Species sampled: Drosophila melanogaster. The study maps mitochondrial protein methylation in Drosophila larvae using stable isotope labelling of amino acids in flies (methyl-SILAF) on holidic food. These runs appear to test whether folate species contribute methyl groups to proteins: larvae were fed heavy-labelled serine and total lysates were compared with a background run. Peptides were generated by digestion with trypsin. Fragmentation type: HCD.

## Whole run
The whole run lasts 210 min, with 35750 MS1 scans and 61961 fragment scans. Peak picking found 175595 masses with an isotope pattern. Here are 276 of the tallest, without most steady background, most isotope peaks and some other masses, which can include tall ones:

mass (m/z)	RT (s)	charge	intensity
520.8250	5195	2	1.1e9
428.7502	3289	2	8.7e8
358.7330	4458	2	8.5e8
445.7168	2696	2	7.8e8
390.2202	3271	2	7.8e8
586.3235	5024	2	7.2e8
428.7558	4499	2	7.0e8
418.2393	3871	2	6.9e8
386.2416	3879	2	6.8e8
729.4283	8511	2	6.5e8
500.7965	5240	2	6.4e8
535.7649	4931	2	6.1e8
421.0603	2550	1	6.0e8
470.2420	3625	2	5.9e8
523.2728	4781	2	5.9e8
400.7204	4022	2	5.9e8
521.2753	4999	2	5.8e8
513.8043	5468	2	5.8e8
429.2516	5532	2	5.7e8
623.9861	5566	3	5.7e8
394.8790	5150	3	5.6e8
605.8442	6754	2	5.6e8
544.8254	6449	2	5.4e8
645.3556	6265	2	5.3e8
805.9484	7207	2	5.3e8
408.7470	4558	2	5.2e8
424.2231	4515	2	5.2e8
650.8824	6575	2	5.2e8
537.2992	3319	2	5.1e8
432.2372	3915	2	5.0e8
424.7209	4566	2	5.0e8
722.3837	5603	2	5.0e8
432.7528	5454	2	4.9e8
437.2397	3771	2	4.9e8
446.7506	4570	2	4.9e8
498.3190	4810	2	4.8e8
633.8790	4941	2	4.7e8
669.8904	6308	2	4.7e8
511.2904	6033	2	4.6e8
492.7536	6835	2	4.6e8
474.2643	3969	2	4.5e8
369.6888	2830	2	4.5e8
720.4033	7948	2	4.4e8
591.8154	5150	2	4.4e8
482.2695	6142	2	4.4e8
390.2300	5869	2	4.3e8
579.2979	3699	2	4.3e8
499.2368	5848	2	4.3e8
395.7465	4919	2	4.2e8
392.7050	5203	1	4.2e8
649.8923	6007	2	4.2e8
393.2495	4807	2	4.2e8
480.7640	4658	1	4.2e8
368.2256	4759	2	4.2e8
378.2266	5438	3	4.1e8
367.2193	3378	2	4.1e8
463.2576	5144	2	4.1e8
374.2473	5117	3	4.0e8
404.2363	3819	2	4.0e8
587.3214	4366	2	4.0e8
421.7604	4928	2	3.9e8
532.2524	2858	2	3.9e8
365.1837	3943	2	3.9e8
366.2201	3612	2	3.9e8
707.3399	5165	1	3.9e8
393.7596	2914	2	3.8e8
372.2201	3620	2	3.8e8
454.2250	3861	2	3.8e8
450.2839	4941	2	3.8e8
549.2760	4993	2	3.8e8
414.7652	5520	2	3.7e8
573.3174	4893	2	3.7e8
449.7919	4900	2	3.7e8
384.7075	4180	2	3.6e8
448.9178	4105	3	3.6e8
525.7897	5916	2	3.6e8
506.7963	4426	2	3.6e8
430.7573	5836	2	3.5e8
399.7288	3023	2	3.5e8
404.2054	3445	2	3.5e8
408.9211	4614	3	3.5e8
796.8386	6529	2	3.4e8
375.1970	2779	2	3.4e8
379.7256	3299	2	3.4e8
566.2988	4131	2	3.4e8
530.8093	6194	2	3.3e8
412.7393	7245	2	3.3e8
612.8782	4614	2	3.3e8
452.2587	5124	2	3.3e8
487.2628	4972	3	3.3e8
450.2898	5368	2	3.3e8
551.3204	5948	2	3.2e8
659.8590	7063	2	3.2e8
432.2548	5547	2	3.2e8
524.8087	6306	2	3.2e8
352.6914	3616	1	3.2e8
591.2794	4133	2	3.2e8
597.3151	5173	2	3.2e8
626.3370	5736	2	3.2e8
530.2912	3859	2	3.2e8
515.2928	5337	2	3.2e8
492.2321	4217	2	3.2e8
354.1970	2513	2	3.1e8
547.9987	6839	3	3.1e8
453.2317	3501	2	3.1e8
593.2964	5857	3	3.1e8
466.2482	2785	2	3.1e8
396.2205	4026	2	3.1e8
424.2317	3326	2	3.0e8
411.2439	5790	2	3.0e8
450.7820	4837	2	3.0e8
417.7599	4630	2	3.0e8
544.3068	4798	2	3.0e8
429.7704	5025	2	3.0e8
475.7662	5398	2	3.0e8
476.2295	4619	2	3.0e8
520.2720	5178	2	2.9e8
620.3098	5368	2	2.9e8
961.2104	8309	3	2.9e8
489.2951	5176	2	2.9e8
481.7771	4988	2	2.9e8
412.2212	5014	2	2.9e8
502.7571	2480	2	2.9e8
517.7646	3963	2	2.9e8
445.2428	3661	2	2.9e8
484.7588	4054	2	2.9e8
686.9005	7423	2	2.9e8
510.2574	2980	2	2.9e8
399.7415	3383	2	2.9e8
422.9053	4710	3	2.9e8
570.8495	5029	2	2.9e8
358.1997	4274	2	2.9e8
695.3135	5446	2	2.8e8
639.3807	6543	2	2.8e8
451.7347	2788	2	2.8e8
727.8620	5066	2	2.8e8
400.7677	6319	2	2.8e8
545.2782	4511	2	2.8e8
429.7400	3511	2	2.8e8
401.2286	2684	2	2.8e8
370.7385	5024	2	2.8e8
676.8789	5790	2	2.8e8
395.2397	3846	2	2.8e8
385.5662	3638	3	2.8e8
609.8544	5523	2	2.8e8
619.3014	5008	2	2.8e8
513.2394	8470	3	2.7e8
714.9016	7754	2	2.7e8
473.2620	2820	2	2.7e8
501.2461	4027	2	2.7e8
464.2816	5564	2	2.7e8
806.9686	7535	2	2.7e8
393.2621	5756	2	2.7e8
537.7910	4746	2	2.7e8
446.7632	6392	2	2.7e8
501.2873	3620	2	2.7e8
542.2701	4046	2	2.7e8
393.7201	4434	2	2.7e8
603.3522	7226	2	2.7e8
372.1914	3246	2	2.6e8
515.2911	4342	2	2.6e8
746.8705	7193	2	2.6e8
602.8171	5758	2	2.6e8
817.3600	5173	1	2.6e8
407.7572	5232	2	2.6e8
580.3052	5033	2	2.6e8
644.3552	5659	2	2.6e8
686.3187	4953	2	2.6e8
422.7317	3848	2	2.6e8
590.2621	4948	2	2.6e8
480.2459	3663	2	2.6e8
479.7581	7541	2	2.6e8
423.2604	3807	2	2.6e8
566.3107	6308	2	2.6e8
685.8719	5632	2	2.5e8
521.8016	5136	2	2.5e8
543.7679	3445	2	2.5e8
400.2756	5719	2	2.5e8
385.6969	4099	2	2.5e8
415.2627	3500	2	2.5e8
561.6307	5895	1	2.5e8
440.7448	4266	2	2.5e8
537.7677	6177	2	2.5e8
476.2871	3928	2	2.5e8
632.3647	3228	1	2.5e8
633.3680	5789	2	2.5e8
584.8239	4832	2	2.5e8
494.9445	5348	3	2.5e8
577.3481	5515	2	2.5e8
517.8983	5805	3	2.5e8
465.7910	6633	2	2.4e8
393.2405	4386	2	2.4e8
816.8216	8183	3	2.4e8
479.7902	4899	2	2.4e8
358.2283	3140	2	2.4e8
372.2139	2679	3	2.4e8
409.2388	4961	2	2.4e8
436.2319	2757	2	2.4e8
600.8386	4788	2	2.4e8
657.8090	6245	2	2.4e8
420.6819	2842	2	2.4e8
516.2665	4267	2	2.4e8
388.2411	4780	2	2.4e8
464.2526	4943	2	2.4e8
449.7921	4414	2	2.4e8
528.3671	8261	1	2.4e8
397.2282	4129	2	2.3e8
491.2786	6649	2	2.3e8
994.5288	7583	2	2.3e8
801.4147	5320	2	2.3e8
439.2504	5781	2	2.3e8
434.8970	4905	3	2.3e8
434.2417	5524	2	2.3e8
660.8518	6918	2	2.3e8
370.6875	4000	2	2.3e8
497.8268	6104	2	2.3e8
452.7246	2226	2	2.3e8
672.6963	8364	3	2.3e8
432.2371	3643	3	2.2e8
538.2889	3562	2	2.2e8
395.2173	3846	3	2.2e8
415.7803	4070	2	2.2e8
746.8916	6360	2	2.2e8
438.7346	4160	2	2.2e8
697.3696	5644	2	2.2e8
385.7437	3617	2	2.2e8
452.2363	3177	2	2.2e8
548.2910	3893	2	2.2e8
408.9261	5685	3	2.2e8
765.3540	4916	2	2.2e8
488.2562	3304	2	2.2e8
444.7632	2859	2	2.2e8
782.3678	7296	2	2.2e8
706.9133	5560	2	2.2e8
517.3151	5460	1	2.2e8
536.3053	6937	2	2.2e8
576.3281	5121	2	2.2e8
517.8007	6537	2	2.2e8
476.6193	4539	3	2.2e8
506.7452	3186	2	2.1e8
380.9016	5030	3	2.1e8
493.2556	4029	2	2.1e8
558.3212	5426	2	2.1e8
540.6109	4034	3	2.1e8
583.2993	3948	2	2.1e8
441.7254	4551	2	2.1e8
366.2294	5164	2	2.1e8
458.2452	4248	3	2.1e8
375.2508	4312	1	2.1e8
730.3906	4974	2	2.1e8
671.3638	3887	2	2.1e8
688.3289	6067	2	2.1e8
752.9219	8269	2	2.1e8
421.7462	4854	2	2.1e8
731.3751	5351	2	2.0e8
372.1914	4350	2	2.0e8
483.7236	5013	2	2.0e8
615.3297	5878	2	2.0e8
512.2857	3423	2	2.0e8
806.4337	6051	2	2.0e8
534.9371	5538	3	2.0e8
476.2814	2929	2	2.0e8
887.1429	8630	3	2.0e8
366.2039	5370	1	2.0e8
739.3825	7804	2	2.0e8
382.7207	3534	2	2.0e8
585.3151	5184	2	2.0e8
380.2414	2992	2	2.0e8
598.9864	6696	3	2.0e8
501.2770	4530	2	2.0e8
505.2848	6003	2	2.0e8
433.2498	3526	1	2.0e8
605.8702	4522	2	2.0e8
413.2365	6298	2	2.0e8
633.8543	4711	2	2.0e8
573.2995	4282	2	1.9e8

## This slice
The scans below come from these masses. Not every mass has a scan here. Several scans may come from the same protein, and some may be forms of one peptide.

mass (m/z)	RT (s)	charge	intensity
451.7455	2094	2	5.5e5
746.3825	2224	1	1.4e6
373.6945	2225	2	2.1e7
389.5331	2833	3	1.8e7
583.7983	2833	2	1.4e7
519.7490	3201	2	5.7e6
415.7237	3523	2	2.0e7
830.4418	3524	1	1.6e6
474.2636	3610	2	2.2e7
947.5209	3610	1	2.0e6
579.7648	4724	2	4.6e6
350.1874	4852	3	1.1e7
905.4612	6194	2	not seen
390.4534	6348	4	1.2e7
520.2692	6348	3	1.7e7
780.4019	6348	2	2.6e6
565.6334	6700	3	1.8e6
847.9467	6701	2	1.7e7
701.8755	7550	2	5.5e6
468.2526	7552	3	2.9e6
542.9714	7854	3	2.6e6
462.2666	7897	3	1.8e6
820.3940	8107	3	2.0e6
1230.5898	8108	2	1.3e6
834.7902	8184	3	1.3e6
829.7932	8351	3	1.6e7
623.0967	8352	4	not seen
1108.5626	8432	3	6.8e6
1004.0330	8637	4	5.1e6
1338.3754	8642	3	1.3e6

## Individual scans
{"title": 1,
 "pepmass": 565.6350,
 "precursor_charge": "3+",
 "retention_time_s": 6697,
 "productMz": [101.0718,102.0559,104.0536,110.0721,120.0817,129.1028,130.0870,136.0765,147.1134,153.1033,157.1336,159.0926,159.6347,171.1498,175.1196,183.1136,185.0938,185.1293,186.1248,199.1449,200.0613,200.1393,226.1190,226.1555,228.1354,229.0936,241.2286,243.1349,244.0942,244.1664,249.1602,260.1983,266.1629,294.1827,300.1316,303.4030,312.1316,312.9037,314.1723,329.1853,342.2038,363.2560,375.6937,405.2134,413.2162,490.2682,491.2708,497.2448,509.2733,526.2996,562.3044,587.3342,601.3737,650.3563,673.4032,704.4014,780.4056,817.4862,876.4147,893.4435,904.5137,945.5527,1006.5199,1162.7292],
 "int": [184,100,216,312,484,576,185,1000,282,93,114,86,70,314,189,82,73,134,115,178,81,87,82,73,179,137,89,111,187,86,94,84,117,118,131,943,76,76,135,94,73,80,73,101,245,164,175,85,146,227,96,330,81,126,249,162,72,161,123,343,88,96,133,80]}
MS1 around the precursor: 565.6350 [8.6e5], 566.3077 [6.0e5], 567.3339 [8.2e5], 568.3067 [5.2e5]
Proposed peptides:
1) LANNIYINENLEFK | 0.99
Labelled peaks:
mz,ion
147.1134,y1
294.1827,y2
650.3563,y5
893.4435,y7
1006.5199,y8
185.1293,b2
413.2162,b4
526.2996,b5
129.1028,y1-H2O
130.0870,y1-NH3
405.2134,y3-H2O
876.4147,y7-NH3
509.2733,b5-NH3
157.1336,a2
300.1316,internal-ANN
102.0559,Imm-E
120.0817,Imm-F
136.0765,Imm-Y

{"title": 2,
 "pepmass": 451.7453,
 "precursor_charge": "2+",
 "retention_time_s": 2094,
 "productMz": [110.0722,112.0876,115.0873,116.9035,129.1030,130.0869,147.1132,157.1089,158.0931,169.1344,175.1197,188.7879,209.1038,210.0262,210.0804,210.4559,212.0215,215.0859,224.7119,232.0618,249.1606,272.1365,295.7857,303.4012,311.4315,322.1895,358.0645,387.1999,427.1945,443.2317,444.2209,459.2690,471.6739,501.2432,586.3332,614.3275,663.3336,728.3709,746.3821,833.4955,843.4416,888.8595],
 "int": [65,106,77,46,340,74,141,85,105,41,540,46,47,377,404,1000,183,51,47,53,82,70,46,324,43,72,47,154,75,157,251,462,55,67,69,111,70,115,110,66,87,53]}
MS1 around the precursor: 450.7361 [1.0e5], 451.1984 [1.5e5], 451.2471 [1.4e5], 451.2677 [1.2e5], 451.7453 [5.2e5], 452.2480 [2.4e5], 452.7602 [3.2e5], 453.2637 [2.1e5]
Proposed peptides:
1) RTADGINR | 0.99
Labelled peaks:
mz,ion
175.1197,y1
459.2690,y4
746.3821,y7
444.2209,b4
501.2432,b5
614.3275,b6
728.3709,b7
157.1089,y1-H2O
158.0931,y1-NH3
272.1365,y2-NH3
427.1945,b4-NH3
586.3332,a6
443.2317,precursor-NH3(2+)
112.0876,Imm-R-NH3

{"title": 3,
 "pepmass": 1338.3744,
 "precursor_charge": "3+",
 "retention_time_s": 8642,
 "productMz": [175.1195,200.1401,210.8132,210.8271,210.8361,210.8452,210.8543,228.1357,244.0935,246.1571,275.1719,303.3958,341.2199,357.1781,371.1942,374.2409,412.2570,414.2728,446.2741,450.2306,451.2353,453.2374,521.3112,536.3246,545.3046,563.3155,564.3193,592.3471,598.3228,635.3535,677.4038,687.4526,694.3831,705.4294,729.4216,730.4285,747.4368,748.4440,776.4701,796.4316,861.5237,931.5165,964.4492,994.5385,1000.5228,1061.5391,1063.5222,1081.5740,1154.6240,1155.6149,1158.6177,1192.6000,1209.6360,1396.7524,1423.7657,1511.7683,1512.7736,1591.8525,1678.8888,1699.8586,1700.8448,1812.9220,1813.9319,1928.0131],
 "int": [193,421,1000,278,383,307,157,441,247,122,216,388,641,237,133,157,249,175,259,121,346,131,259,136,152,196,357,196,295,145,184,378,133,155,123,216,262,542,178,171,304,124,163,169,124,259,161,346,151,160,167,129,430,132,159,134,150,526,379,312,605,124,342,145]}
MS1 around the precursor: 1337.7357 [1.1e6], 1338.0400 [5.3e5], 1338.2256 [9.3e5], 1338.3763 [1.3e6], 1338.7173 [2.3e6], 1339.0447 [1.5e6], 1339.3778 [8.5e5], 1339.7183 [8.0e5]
Proposed peptides:
1) NLLAADLYNAVAADHLNENVVISPATIQSSMALAFVGAK selected as M+1 | 0.98
Labelled peaks:
mz,ion
275.1719,y3
374.2409,y4
521.3112,y5
592.3471,y6
705.4294,y7
776.4701,y8
994.5385,y10
1081.5740,y11
1209.6360,y12
1423.7657,y14
1591.8525,y16
796.4316,y16(2+)
1678.8888,y17
228.1357,b2
341.2199,b3
412.2570,b4
598.3228,b6
1158.6177,b11
1061.5391,b20(2+)
1192.6000,y12-NH3
694.3831,b7-NH3
200.1401,a2
357.1781,internal-LNE
371.1942,internal-LAAD

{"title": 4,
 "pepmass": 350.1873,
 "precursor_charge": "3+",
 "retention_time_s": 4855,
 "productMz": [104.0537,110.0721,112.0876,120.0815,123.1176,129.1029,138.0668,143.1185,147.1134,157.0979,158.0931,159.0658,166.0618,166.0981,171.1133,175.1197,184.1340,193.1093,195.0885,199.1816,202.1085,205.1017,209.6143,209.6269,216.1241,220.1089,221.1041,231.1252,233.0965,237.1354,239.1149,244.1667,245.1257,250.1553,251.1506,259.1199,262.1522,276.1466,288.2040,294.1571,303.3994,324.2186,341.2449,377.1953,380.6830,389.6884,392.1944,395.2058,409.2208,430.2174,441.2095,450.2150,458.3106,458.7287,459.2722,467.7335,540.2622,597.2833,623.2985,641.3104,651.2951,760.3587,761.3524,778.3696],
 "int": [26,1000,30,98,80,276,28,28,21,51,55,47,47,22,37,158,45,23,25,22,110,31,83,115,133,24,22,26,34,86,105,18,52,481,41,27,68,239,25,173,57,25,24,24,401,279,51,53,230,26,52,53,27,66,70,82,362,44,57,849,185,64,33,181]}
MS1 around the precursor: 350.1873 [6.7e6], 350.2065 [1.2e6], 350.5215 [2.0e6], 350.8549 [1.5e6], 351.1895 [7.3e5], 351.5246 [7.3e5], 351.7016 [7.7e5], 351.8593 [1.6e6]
Proposed peptides:
1) LGVHTMFSR selected as M+1 | 0.99
Labelled peaks:
mz,ion
175.1197,y1
262.1522,y2
409.2208,y3
540.2622,y4
641.3104,y5
778.3696,y6
389.6884,y6(2+)
467.7335,y8(2+)
171.1133,b2
158.0931,y1-NH3
245.1257,y2-NH3
392.1944,y3-NH3
623.2985,y5-H2O
760.3587,y6-H2O
380.6830,y6-H2O(2+)
430.2174,y7-H2O(2+)
458.7287,y8-H2O(2+)
143.1185,a2
129.1029,internal-GV-CO
157.0979,internal-GV
205.1017,internal-TM-CO
221.1041,internal-HT-H2O
233.0965,internal-TM
237.1354,internal-VH
239.1149,internal-HT
294.1571,internal-GVH
395.2058,internal-GVHT
104.0537,Imm-M
110.0721,Imm-H
112.0876,Imm-R-NH3
120.0815,Imm-F

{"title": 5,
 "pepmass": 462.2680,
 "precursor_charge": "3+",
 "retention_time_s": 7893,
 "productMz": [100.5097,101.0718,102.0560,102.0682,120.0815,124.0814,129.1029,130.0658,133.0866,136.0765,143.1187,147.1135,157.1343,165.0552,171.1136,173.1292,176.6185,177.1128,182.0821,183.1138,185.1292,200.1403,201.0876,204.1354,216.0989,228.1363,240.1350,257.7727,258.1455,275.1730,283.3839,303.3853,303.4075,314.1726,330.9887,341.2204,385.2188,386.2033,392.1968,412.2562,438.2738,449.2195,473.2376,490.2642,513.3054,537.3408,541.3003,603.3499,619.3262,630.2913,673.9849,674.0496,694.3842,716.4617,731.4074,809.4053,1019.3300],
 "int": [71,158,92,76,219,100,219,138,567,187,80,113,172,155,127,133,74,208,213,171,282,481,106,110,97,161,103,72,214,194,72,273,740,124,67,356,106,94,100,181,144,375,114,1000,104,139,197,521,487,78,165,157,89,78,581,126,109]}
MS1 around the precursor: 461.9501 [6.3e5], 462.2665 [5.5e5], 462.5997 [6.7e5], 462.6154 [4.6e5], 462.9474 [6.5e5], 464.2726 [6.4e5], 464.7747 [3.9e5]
Proposed peptides:
1) NLLAEIGALSQQK | 0.99
Labelled peaks:
mz,ion
147.1135,y1
275.1730,y2
490.2642,y4
603.3499,y5
731.4074,y7
228.1363,b2
341.2204,b3
412.2562,b4
541.3003,b5
129.1029,y1-H2O
258.1455,y2-NH3
385.2188,y3-H2O
386.2033,y3-NH3
473.2376,y4-NH3
694.3842,b7-NH3
200.1403,a2
513.3054,a5
314.1726,internal-LAE
101.0718,Imm-Q
102.0560,Imm-E

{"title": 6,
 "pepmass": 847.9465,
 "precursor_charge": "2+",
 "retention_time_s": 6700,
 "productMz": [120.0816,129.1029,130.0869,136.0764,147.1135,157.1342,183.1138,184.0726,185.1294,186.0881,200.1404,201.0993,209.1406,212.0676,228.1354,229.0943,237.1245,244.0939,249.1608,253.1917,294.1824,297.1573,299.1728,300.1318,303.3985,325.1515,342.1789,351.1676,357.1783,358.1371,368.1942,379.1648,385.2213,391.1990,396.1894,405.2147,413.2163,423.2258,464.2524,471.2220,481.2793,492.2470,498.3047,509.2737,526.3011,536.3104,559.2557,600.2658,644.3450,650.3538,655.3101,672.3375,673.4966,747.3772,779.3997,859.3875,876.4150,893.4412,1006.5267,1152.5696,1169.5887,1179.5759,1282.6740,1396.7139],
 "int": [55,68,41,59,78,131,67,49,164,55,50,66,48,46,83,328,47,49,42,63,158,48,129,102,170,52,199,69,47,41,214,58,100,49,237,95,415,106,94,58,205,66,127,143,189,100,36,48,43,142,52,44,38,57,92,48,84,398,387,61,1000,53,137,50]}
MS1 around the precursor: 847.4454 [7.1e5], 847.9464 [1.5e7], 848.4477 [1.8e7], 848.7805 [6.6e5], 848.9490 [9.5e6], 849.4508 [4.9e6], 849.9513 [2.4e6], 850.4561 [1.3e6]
The same neutral mass as scan 1, in a different charge state and at about the same time. Shared peaks include that scan's b2, b4, b5, y1, y2, y5, y7 and y8.
Proposed peptides:
1) LANNIYINENLEFK | 0.99
Labelled peaks:
mz,ion
147.1135,y1
294.1824,y2
423.2258,y3
536.3104,y4
650.3538,y5
779.3997,y6
893.4412,y7
1006.5267,y8
1169.5887,y9
1282.6740,y10
1396.7139,y11
185.1294,b2
299.1728,b3
413.2163,b4
526.3011,b5
129.1029,y1-H2O
130.0869,y1-NH3
405.2147,y3-H2O
876.4150,y7-NH3
1152.5696,y9-NH3
747.3772,y12-NH3(2+)
396.1894,b4-NH3
509.2737,b5-NH3
672.3375,b6-NH3
157.1342,a2
385.2213,a4
498.3047,a5
186.0881,internal-AN
200.1404,internal-NI-CO
201.0993,internal-NN-CO
228.1354,internal-NI
229.0943,internal-NN
244.0939,internal-NE
300.1318,internal-ANN
342.1789,internal-NNI
357.1783,internal-INE
358.1371,internal-NEN
391.1990,internal-NIY
471.2220,internal-INEN
120.0816,Imm-F
136.0764,Imm-Y

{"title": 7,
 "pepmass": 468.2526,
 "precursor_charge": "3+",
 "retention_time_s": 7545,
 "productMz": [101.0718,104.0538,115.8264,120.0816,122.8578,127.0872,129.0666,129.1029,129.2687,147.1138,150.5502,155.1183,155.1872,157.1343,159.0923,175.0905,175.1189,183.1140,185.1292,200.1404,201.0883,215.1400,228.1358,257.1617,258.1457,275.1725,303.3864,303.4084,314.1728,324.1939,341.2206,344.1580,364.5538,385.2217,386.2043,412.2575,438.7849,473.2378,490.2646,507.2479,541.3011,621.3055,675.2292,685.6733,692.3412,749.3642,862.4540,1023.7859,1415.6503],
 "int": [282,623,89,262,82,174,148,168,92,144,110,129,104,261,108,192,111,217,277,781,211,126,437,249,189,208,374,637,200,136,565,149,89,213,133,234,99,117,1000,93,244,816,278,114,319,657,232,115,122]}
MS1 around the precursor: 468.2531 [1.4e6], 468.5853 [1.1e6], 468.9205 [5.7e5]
Proposed peptides:
1) NLLAEIGAMSQQK | 0.99
Labelled peaks:
mz,ion
147.1138,y1
275.1725,y2
490.2646,y4
621.3055,y5
692.3412,y6
749.3642,y7
862.4540,y8
228.1358,b2
341.2206,b3
412.2575,b4
541.3011,b5
129.1029,y1-H2O
257.1617,y2-H2O
258.1457,y2-NH3
385.2217,y3-H2O
386.2043,y3-NH3
473.2378,y4-NH3
324.1939,b3-NH3
200.1404,a2
129.0666,internal-GA
157.1343,internal-LA-CO
185.1292,internal-LA
201.0883,internal-AE
314.1728,internal-LAE
344.1580,internal-SQQ
101.0718,Imm-Q
104.0538,Imm-M

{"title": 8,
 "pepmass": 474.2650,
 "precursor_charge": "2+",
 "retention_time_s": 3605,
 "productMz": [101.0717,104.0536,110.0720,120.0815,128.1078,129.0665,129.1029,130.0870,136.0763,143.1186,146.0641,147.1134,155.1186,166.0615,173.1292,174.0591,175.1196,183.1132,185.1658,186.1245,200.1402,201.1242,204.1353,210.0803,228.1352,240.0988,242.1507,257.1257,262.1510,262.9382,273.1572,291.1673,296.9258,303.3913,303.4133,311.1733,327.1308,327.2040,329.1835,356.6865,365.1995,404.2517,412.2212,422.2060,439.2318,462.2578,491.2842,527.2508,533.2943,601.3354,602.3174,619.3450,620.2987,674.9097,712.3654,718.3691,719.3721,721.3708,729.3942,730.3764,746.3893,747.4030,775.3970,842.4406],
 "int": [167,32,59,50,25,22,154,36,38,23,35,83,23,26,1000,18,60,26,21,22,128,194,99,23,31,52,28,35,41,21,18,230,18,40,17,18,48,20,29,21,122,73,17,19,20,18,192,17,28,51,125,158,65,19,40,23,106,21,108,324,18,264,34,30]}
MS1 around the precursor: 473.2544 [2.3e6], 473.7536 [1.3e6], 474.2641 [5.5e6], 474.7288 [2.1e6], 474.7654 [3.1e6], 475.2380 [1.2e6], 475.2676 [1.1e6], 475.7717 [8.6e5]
Proposed peptides:
1) SLQQSLSGK | 0.99
Labelled peaks:
mz,ion
147.1134,y1
204.1353,y2
291.1673,y3
404.2517,y4
491.2842,y5
619.3450,y6
747.4030,y7
201.1242,b2
329.1835,b3
129.1029,y1-H2O
130.0870,y1-NH3
186.1245,y2-H2O
273.1572,y3-H2O
601.3354,y6-H2O
602.3174,y6-NH3
729.3942,y7-H2O
730.3764,y7-NH3
365.1995,y7-H2O(2+)
183.1132,b2-H2O
311.1733,b3-H2O
439.2318,b4-H2O
527.2508,b5-NH3
173.1292,a2
242.1507,internal-LQ
257.1257,internal-QQ
101.0717,Imm-Q

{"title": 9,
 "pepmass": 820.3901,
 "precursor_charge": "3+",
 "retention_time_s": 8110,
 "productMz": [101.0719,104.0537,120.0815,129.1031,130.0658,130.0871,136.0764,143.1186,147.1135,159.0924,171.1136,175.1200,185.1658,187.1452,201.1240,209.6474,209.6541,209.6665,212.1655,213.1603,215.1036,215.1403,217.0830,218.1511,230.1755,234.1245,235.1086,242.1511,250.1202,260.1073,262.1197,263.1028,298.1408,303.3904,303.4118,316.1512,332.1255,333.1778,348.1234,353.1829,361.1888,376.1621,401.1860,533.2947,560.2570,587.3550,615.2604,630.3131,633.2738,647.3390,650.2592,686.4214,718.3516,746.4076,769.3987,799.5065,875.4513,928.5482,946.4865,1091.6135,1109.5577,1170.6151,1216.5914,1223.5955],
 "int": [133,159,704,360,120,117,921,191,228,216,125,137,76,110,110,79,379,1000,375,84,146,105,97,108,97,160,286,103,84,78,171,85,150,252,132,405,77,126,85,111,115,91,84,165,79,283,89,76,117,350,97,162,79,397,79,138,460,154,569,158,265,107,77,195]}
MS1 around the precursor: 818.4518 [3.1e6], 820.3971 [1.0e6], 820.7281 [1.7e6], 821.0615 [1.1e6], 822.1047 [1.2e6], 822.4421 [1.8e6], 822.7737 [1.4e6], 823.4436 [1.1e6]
Proposed peptides:
1) VDTMWTLQNFNYAEVNSLDAK | 0.99
Labelled peaks:
mz,ion
147.1135,y1
218.1511,y2
333.1778,y3
533.2947,y5
647.3390,y6
746.4076,y7
875.4513,y8
946.4865,y9
1109.5577,y10
1223.5955,y11
215.1036,b2
316.1512,b3
633.2738,b5
129.1031,y1-H2O
130.0871,y1-NH3
201.1240,y2-NH3
630.3131,y6-NH3
298.1408,b3-H2O
615.2604,b5-H2O
187.1452,internal-TL-CO
215.1403,internal-TL
217.0830,internal-DT
234.1245,internal-NF-CO
235.1086,internal-YA
242.1511,internal-LQ
262.1197,internal-NF
348.1234,internal-DTM
376.1621,internal-NFN
101.0719,Imm-Q
104.0537,Imm-M
120.0815,Imm-F
136.0764,Imm-Y
159.0924,Imm-W

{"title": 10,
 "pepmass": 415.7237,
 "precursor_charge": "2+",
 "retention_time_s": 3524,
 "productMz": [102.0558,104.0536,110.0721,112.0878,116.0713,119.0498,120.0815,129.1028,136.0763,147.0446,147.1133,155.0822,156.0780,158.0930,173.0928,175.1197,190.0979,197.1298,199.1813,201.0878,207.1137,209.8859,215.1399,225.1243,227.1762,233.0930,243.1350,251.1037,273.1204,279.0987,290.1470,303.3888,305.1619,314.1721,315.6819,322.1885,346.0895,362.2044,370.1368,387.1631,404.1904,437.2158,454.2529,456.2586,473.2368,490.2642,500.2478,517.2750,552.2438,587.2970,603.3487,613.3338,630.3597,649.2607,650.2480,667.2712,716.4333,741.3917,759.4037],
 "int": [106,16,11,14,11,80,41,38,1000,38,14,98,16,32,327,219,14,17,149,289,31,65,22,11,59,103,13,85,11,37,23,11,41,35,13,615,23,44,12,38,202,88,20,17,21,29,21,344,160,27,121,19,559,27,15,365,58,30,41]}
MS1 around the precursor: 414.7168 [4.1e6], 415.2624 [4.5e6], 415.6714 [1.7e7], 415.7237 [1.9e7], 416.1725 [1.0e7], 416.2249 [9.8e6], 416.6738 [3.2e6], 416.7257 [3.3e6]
Proposed peptides:
1) AELLNDR | 0.99
Labelled peaks:
mz,ion
175.1197,y1
290.1470,y2
404.1904,y3
517.2750,y4
630.3597,y5
315.6819,y5(2+)
759.4037,y6
201.0878,b2
314.1721,b3
158.0930,y1-NH3
273.1204,y2-NH3
387.1631,y3-NH3
500.2478,y4-NH3
613.3338,y5-NH3
741.3917,y6-H2O
173.0928,a2
102.0558,Imm-E
112.0878,Imm-R-NH3

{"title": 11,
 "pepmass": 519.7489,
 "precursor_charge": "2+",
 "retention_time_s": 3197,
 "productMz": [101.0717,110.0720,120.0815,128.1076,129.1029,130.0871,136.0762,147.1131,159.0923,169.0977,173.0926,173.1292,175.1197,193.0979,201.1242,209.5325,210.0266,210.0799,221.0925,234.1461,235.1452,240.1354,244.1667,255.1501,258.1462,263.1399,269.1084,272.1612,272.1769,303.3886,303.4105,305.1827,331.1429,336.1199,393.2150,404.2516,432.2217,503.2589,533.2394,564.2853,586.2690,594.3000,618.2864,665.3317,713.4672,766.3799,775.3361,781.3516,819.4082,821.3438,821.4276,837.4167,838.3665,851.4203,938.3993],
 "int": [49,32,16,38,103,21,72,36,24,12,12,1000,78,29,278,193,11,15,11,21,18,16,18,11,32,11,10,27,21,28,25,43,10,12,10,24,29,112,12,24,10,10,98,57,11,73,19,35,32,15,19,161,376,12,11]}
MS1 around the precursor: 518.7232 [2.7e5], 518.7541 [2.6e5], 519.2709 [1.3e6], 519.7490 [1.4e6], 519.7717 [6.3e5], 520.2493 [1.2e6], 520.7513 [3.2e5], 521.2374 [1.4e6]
Proposed peptides:
1) TVGYDAAADR | 0.99
Labelled peaks:
mz,ion
175.1197,y1
432.2217,y4
503.2589,y5
618.2864,y6
781.3516,y7
838.3665,y8
201.1242,b2
258.1462,b3
821.3438,y8-NH3
240.1354,b3-H2O
173.1292,a2
193.0979,internal-GY-CO
221.0925,internal-GY
336.1199,internal-GYD
136.0762,Imm-Y
Probably mixed in: SLATTC[Carbamidomethyl]VASK, charge 2, m/z 519.27; its peaks: y1 147.1131, y2 234.1461, b3 272.1612, y3 305.1827, y4 404.2516, y5 564.2853, y6 665.3317, y7 766.3799, y8 837.4167

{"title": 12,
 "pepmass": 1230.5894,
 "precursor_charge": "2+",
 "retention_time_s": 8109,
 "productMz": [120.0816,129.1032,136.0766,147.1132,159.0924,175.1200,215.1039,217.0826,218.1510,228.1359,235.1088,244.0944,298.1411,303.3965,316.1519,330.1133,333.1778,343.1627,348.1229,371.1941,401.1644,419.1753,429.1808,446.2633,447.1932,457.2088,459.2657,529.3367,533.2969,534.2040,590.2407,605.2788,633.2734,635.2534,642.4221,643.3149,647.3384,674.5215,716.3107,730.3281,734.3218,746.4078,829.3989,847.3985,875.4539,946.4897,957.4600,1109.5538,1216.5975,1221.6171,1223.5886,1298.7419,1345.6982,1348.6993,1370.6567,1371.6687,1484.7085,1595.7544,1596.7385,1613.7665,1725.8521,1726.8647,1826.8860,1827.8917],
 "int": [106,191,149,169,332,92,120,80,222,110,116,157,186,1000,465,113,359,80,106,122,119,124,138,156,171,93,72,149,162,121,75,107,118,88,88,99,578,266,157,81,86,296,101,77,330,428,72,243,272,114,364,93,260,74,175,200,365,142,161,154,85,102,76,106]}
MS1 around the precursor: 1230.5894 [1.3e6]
Proposed peptides:
1) VDTMWTLQNFNYAEVNSLDAK selected as M+1 | 0.98
Labelled peaks:
mz,ion
147.1132,y1
218.1510,y2
333.1778,y3
446.2633,y4
533.2969,y5
647.3384,y6
746.4078,y7
875.4539,y8
946.4897,y9
1109.5538,y10
1223.5886,y11
1370.6567,y12
1484.7085,y13
1725.8521,y15
1826.8860,y16
215.1039,b2
316.1519,b3
447.1932,b4
633.2734,b5
734.3218,b6
847.3985,b7
129.1032,y1-H2O
1595.7544,y14-NH3
298.1411,b3-H2O
429.1808,b4-H2O
716.3107,b6-H2O
829.3989,b7-H2O
957.4600,b8-H2O
605.2788,a5
217.0826,internal-DT
235.1088,internal-YA
330.1133,internal-DTM-H2O
343.1627,internal-EVN
348.1229,internal-DTM
401.1644,internal-TMW-H2O
419.1753,internal-TMW
534.2040,internal-DTMW
120.0816,Imm-F
136.0766,Imm-Y
159.0924,Imm-W
1371.6687,y12 isotope
1726.8647,y15 isotope
1827.8917,y16 isotope

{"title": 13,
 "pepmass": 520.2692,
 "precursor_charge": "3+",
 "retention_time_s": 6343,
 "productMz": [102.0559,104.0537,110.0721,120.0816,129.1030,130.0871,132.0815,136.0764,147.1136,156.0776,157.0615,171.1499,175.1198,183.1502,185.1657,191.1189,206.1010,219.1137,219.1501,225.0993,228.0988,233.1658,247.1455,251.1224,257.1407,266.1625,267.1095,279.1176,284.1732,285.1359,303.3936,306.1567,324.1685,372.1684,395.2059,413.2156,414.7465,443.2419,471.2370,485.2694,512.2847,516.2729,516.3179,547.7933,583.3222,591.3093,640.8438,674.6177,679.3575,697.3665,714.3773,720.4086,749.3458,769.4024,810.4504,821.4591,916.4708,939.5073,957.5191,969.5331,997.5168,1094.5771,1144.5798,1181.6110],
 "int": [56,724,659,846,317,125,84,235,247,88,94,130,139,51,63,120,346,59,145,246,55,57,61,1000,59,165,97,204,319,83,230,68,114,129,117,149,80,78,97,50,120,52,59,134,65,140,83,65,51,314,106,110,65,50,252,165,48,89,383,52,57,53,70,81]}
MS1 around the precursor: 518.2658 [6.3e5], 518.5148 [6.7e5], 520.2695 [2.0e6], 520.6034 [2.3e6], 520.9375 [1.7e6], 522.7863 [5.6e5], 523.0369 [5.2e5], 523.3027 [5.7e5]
Proposed peptides:
1) MFVSHFINAVEHK | 0.99
Labelled peaks:
mz,ion
147.1136,y1
284.1732,y2
413.2156,y3
512.2847,y4
583.3222,y5
697.3665,y6
810.4504,y7
957.5191,y8
1094.5771,y9
547.7933,y9(2+)
1181.6110,y10
591.3093,y10(2+)
640.8438,y11(2+)
714.3773,y12(2+)
279.1176,b2
749.3458,b6
129.1030,y1-H2O
130.0871,y1-NH3
266.1625,y2-H2O
395.2059,y3-H2O
679.3575,y6-H2O
939.5073,y8-H2O
251.1224,a2
219.1501,internal-FV-CO
225.0993,internal-SH
247.1455,internal-FV
257.1407,internal-HF-CO
267.1095,internal-EH
285.1359,internal-HF
306.1567,internal-VSH-H2O
324.1685,internal-VSH
372.1684,internal-SHF
471.2370,internal-FVSH
102.0559,Imm-E
104.0537,Imm-M
110.0721,Imm-H
120.0816,Imm-F

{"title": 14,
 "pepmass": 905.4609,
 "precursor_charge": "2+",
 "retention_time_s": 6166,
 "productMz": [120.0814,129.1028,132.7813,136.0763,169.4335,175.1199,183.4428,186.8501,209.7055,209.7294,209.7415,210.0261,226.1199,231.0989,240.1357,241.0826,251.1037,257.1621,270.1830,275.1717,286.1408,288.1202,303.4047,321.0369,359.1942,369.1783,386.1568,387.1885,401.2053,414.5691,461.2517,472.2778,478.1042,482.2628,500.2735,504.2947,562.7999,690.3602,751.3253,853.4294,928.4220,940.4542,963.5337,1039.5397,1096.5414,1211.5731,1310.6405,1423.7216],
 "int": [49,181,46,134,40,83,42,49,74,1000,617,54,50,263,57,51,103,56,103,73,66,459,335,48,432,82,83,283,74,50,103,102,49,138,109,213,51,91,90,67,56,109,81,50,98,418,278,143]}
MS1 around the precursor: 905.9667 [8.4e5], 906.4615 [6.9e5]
Proposed peptides:
1) TEGVIVN[Deamidated]GVSYSAAWQK | 0.99
Labelled peaks:
mz,ion
275.1717,y2
461.2517,y3
690.3602,y6
853.4294,y7
940.4542,y8
1096.5414,y10
1211.5731,y11
1310.6405,y12
1423.7216,y13
231.0989,b2
288.1202,b3
387.1885,b4
500.2735,b5
129.1028,y1-H2O
257.1621,y2-H2O
369.1783,b4-H2O
482.2628,b5-H2O
359.1942,a4
472.2778,a5
270.1830,internal-GVI
286.1408,internal-EGV
136.0763,Imm-Y

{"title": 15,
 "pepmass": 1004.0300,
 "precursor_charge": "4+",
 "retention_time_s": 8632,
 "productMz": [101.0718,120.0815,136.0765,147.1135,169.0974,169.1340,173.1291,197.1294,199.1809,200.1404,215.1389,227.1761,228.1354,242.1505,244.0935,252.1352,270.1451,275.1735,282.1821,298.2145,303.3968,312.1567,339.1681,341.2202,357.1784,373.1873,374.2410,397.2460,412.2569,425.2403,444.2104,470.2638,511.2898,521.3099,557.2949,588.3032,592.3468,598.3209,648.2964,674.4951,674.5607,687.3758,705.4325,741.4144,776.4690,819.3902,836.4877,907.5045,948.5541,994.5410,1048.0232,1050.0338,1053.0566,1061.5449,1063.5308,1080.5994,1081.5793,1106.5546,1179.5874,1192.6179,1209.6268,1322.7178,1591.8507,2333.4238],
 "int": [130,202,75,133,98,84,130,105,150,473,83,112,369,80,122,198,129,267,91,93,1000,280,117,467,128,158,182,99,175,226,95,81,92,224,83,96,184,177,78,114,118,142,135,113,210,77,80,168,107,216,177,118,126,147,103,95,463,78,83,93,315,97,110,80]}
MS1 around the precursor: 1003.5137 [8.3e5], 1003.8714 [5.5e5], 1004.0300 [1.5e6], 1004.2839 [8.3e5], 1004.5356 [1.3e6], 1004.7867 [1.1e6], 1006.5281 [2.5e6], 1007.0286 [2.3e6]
Proposed peptides:
1) NLLAADLYNAVAADHLNENVVISPATIQSSMALAFVGAK selected as M+1 | 0.65
2) NLLAADLYNAVAADHLNEN[Deamidated]VVISPATIQSSMALAFVGAK | 0.10
3) NLLAADLYN[Deamidated]AVAADHLNENVVISPATIQSSMALAFVGAK | 0.05
4) NLLAADLYNAVAADHLN[Deamidated]ENVVISPATIQSSMALAFVGAK | 0.05
Deamidation and a 13C precursor both add about 1 Da.
Labelled peaks, assuming the first:
mz,ion
147.1135,y1
275.1735,y3
374.2410,y4
521.3099,y5
592.3468,y6
705.4325,y7
776.4690,y8
907.5045,y9
994.5410,y10
1081.5793,y11
1209.6268,y12
1322.7178,y13
1591.8507,y16
228.1354,b2
341.2202,b3
412.2569,b4
598.3209,b6
1061.5449,b20(2+)
1192.6179,y12-NH3
200.1404,a2
169.0974,internal-PA
197.1294,internal-TI-H2O
199.1809,internal-LL-CO
215.1389,internal-TI
227.1761,internal-LL
242.1505,internal-IQ
244.0935,internal-NE
252.1352,internal-PAT-H2O
270.1451,internal-PAT
298.2145,internal-LLA
339.1681,internal-LNE-H2O
357.1784,internal-LNE
397.2460,internal-VISP
511.2898,internal-PATIQ
101.0718,Imm-Q
120.0815,Imm-F
136.0765,Imm-Y

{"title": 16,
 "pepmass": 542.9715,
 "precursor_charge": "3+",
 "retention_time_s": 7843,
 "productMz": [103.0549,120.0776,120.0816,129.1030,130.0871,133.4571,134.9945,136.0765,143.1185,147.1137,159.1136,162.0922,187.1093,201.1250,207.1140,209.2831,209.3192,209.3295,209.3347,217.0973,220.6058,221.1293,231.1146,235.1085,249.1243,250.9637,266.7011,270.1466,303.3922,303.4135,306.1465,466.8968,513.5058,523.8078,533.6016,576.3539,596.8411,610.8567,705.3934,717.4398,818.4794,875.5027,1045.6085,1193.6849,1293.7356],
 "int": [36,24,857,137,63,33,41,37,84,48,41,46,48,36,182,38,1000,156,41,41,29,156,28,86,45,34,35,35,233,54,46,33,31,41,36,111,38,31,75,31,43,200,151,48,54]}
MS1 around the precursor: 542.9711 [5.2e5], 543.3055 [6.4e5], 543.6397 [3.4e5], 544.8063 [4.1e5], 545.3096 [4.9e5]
Proposed peptides:
1) FSVTFGLGLEGPFKK | 0.99
Labelled peaks:
mz,ion
147.1137,y1
576.3539,y5
705.3934,y6
818.4794,y7
875.5027,y8
1045.6085,y10
596.8411,y11(2+)
1293.7356,y12
235.1085,b2
129.1030,y1-H2O
130.0871,y1-NH3
217.0973,b2-H2O
207.1140,a2
159.1136,internal-SV-CO
187.1093,internal-SV
201.1250,internal-VT
221.1293,internal-TF-CO
231.1146,internal-TF-H2O
249.1243,internal-TF
306.1465,internal-TFG
120.0816,Imm-F

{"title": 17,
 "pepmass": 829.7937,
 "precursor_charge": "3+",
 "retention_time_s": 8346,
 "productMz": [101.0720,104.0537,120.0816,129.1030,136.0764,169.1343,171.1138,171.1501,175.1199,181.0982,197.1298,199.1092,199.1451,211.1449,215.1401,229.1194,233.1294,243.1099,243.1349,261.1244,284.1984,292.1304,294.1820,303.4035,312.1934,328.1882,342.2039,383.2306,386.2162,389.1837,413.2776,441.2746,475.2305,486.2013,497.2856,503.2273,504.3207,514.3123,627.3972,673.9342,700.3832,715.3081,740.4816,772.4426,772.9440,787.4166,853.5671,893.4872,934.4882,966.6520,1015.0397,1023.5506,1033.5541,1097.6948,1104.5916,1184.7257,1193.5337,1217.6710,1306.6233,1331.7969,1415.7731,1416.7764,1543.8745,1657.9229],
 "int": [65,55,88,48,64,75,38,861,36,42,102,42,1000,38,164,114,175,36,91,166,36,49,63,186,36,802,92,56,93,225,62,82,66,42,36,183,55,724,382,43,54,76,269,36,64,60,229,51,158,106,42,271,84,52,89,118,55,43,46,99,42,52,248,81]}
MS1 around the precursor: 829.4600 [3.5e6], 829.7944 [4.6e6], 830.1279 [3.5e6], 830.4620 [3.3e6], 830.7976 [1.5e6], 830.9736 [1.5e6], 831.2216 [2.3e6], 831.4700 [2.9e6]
Proposed peptides:
1) VVELPYQNPDFSMLLLLPNRK selected as M+1 | 0.99
Labelled peaks:
mz,ion
514.3123,y4
627.3972,y5
740.4816,y6
853.5671,y7
966.6520,y8
1097.6948,y9
1184.7257,y10
1331.7969,y11
1543.8745,y13
772.4426,y13(2+)
1657.9229,y14
893.4872,y15(2+)
1023.5506,y17(2+)
199.1451,b2
328.1882,b3
441.2746,b4
129.1030,y1-H2O
497.2856,y4-NH3
1015.0397,y17-NH3(2+)
171.1501,a2
413.2776,a4
211.1449,internal-LP
215.1401,internal-EL-CO
229.1194,internal-VE
233.1294,internal-PY-CO
243.1099,internal-QN
243.1349,internal-EL
261.1244,internal-PY
292.1304,internal-YQ
342.2039,internal-VEL
389.1837,internal-PYQ
503.2273,internal-PYQN
715.3081,internal-PYQNPD
101.0720,Imm-Q
104.0537,Imm-M
120.0816,Imm-F
136.0764,Imm-Y
772.9440,y13(2+) isotope

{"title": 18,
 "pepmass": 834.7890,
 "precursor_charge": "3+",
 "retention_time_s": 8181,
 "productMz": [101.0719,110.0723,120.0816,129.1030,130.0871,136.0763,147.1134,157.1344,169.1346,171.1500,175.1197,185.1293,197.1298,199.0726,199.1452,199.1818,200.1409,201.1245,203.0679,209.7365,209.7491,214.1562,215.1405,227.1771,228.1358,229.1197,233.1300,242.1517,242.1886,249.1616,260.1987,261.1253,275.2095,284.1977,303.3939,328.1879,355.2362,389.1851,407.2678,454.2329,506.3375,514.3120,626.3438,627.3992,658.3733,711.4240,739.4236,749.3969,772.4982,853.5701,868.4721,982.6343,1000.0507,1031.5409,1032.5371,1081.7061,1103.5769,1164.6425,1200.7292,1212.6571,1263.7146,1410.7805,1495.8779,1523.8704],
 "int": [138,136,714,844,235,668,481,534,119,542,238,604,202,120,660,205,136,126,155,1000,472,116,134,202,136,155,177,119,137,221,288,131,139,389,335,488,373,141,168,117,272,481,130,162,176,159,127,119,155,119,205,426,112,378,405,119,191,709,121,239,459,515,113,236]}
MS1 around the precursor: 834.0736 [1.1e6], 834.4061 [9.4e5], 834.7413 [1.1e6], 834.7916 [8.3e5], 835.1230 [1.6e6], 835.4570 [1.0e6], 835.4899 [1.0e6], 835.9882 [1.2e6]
Proposed peptides:
1) VVELPYQNPDFSM[Oxidation]LLLLPNRK | 0.90
Labelled peaks:
mz,ion
147.1134,y1
514.3120,y4
627.3992,y5
853.5701,y7
1200.7292,y10
1031.5409,y17(2+)
199.1452,b2
328.1879,b3
129.1030,y1-H2O
130.0871,y1-NH3
1495.8779,y13-CH4SO
171.1500,a2
389.1851,internal-PYQ
101.0719,Imm-Q
120.0816,Imm-F
136.0763,Imm-Y

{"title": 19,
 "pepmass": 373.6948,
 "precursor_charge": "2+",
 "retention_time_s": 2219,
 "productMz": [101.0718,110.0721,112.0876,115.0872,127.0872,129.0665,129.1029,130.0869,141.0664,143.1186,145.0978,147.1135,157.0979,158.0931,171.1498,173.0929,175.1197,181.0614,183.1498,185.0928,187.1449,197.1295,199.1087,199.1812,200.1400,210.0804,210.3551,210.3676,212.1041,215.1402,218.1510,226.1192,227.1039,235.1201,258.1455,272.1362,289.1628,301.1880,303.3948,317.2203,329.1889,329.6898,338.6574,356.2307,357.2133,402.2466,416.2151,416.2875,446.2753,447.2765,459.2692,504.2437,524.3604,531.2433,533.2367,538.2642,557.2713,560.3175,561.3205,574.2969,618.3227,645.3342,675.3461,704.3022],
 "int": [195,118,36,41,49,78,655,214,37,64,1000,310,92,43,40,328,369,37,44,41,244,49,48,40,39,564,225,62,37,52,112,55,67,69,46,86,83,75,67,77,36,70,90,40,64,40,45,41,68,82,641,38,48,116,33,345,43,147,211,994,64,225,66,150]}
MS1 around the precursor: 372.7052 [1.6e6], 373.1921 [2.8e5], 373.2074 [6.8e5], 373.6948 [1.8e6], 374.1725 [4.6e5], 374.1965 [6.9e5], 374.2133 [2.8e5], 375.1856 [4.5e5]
Proposed peptides:
1) TADGINR | 0.99
Labelled peaks:
mz,ion
175.1197,y1
289.1628,y2
402.2466,y3
459.2692,y4
574.2969,y5
645.3342,y6
173.0929,b2
158.0931,y1-NH3
272.1362,y2-NH3
557.2713,y5-NH3
145.0978,a2
112.0876,Imm-R-NH3

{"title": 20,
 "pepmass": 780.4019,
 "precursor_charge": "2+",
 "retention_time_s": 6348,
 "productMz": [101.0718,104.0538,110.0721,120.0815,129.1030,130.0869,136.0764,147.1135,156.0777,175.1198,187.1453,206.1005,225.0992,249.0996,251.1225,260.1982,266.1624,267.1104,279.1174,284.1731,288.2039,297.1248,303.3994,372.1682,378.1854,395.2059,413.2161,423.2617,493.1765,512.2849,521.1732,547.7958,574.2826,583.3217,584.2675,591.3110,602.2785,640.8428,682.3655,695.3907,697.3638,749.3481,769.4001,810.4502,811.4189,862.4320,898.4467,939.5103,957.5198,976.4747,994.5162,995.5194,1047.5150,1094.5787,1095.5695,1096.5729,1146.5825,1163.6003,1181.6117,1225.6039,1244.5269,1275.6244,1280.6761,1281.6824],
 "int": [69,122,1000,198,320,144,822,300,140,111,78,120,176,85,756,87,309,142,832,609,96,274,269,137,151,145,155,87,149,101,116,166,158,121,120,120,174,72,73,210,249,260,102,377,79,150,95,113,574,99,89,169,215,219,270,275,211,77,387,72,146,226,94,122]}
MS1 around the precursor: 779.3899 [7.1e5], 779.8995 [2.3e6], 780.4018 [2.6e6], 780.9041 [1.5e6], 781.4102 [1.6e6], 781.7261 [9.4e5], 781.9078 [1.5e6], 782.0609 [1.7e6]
Proposed peptides:
1) MFVSHFINAVEHK selected as M+1 | 0.99
Labelled peaks:
mz,ion
147.1135,y1
284.1731,y2
413.2161,y3
512.2849,y4
583.3217,y5
697.3638,y6
810.4502,y7
957.5198,y8
1094.5787,y9
547.7958,y9(2+)
1181.6117,y10
591.3110,y10(2+)
1280.6761,y11
640.8428,y11(2+)
279.1174,b2
378.1854,b3
602.2785,b5
749.3481,b6
862.4320,b7
976.4747,b8
1047.5150,b9
1146.5825,b10
1275.6244,b11
129.1030,y1-H2O
130.0869,y1-NH3
266.1624,y2-H2O
395.2059,y3-H2O
939.5103,y8-H2O
1163.6003,y10-H2O
584.2675,b5-H2O
251.1225,a2
574.2826,a5
225.0992,internal-SH
249.0996,internal-EH-H2O
267.1104,internal-EH
372.1682,internal-SHF
104.0538,Imm-M
110.0721,Imm-H
120.0815,Imm-F
1281.6824,y11 isotope

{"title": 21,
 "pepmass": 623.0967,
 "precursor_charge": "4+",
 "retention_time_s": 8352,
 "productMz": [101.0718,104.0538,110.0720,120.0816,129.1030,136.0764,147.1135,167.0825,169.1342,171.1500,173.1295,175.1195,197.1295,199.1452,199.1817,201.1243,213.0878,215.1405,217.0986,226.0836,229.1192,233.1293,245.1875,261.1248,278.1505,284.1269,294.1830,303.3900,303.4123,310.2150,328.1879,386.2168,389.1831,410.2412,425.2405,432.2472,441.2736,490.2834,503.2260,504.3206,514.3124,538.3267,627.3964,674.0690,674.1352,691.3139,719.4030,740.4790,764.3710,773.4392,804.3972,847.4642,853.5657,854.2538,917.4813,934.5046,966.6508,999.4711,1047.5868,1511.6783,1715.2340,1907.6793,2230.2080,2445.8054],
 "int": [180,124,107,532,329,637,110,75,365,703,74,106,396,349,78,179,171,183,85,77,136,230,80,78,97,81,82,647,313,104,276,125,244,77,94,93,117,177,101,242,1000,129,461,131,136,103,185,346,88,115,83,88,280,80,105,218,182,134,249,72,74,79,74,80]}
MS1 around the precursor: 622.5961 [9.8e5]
Proposed peptides:
1) VVELPYQNPDFSMLLLLPNRK selected as M+3 | 0.90
2) VVELPYQN[Deamidated]PDFSMLLLLPNRK selected as M+2 | 0.05
Deamidation and a 13C precursor both add about 1 Da.
Labelled peaks, assuming the first:
mz,ion
147.1135,y1
514.3124,y4
627.3964,y5
740.4790,y6
853.5657,y7
966.6508,y8
199.1452,b2
328.1879,b3
441.2736,b4
538.3267,b5
129.1030,y1-H2O
171.1500,a2
201.1243,internal-VE-CO
213.0878,internal-PD
229.1192,internal-VE
233.1293,internal-PY-CO
261.1248,internal-PY
389.1831,internal-PYQ
503.2260,internal-PYQN
691.3139,internal-PDFSML
101.0718,Imm-Q
104.0538,Imm-M
120.0816,Imm-F
136.0764,Imm-Y

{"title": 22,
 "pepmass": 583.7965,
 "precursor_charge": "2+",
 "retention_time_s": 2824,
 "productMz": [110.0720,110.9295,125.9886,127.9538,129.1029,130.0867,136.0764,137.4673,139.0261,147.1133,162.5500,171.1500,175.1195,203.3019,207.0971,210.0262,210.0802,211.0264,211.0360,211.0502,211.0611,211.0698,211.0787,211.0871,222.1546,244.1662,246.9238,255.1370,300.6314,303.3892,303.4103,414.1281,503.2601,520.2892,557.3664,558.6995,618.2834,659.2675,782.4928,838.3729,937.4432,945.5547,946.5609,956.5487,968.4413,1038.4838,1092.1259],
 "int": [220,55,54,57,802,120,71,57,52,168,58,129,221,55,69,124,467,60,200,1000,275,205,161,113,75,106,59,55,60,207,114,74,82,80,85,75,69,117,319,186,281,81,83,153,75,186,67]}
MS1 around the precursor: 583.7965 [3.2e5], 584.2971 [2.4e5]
Compared with scan 11, the neutral mass is about 128.10 Da heavier. Shared peaks include scan 11's y1, y5, y6 and y8.
Proposed peptides:
1) KTVGYDAAADR | 0.90
Labelled peaks:
mz,ion
175.1195,y1
503.2601,y5
618.2834,y6
838.3729,y8
937.4432,y9
1038.4838,y10
136.0764,Imm-Y

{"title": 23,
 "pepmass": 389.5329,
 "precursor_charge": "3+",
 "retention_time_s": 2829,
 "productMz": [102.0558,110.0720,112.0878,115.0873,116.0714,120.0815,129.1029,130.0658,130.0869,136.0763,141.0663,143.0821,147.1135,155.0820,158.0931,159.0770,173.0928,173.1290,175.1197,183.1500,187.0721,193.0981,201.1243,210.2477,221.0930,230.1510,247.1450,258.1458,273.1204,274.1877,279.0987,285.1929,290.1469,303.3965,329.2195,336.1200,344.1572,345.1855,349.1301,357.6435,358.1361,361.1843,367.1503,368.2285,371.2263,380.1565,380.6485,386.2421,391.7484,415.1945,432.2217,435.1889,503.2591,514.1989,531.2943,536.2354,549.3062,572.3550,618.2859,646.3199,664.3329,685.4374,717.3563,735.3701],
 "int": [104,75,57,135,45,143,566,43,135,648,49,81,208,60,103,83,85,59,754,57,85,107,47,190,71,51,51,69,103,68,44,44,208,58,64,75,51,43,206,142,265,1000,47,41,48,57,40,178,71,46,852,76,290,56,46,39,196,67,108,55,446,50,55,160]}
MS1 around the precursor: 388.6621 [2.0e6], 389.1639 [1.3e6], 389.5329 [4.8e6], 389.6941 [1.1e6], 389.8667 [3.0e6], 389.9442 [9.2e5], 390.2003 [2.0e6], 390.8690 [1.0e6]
The same neutral mass as scan 22, at another charge and at about the same time. Shared peaks include that scan's y1, y5 and y6.
Proposed peptides:
1) KTVGYDAAADR | 0.99
Labelled peaks:
mz,ion
175.1197,y1
290.1469,y2
361.1843,y3
432.2217,y4
503.2591,y5
618.2859,y6
230.1510,b2
329.2195,b3
386.2421,b4
549.3062,b5
664.3329,b6
735.3701,b7
158.0931,y1-NH3
273.1204,y2-NH3
344.1572,y3-NH3
415.1945,y4-NH3
368.2285,b4-H2O
531.2943,b5-H2O
646.3199,b6-H2O
717.3563,b7-H2O
115.0873,internal-AA-CO
143.0821,internal-AA
159.0770,internal-DA-CO
173.1290,internal-TV-CO
187.0721,internal-DA
193.0981,internal-GY-CO
201.1243,internal-TV
221.0930,internal-GY
258.1458,internal-TVG
279.0987,internal-YD
336.1200,internal-GYD
435.1889,internal-VGYD
112.0878,Imm-R-NH3
136.0763,Imm-Y

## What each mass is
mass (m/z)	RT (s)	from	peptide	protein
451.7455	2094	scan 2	RTADGINR	Spn43Ab
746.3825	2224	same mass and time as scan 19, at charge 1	TADGINR	Spn43Ab
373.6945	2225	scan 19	TADGINR	Spn43Ab
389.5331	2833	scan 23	KTVGYDAAADR	Spn43Ab
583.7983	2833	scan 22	KTVGYDAAADR	Spn43Ab
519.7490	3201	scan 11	TVGYDAAADR	Spn43Ab
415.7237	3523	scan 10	AELLNDR	Spn43Ab
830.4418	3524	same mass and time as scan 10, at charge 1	AELLNDR	Spn43Ab
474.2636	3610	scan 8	SLQQSLSGK	Spn43Ab
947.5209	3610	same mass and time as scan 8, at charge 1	SLQQSLSGK	Spn43Ab
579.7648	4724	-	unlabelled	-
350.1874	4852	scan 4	LGVHTMFSR selected as M+1	Spn43Ab
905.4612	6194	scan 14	TEGVIVN[Deamidated]GVSYSAAWQK	Spn43Ab
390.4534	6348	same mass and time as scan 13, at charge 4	MFVSHFINAVEHK	Spn43Ab
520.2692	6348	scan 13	MFVSHFINAVEHK	Spn43Ab
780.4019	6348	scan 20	MFVSHFINAVEHK selected as M+1	Spn43Ab
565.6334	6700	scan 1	LANNIYINENLEFK	Spn43Ab
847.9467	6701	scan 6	LANNIYINENLEFK	Spn43Ab
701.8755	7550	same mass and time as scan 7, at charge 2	NLLAEIGAMSQQK	Spn43Ab
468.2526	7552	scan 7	NLLAEIGAMSQQK	Spn43Ab
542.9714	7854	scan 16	FSVTFGLGLEGPFKK	Spn43Ab
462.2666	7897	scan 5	NLLAEIGALSQQK	a variant or close relative of Spn43Ab
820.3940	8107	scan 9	VDTMWTLQNFNYAEVNSLDAK	Spn43Ab
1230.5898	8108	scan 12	VDTMWTLQNFNYAEVNSLDAK selected as M+1	Spn43Ab
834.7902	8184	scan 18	VVELPYQNPDFSM[Oxidation]LLLLPNRK	Spn43Ab
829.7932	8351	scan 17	VVELPYQNPDFSMLLLLPNRK selected as M+1	Spn43Ab
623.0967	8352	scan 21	VVELPYQNPDFSMLLLLPNRK selected as M+3	Spn43Ab
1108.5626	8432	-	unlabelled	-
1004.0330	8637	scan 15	NLLAADLYNAVAADHLNENVVISPATIQSSMALAFVGAK selected as M+1 (uncertain)	Spn43Ab
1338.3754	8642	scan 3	NLLAADLYNAVAADHLNENVVISPATIQSSMALAFVGAK selected as M+1	Spn43Ab

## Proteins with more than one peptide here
- Scans 1, 2, 3, 4, 5, 6, 7, 8, 9, 10, 11, 12, 13, 14, 15, 16, 17, 18, 19, 20, 21, 22 and 23: 16 peptides of FI01422p (Spn43Ab, A1Z6V5) or of its close relatives.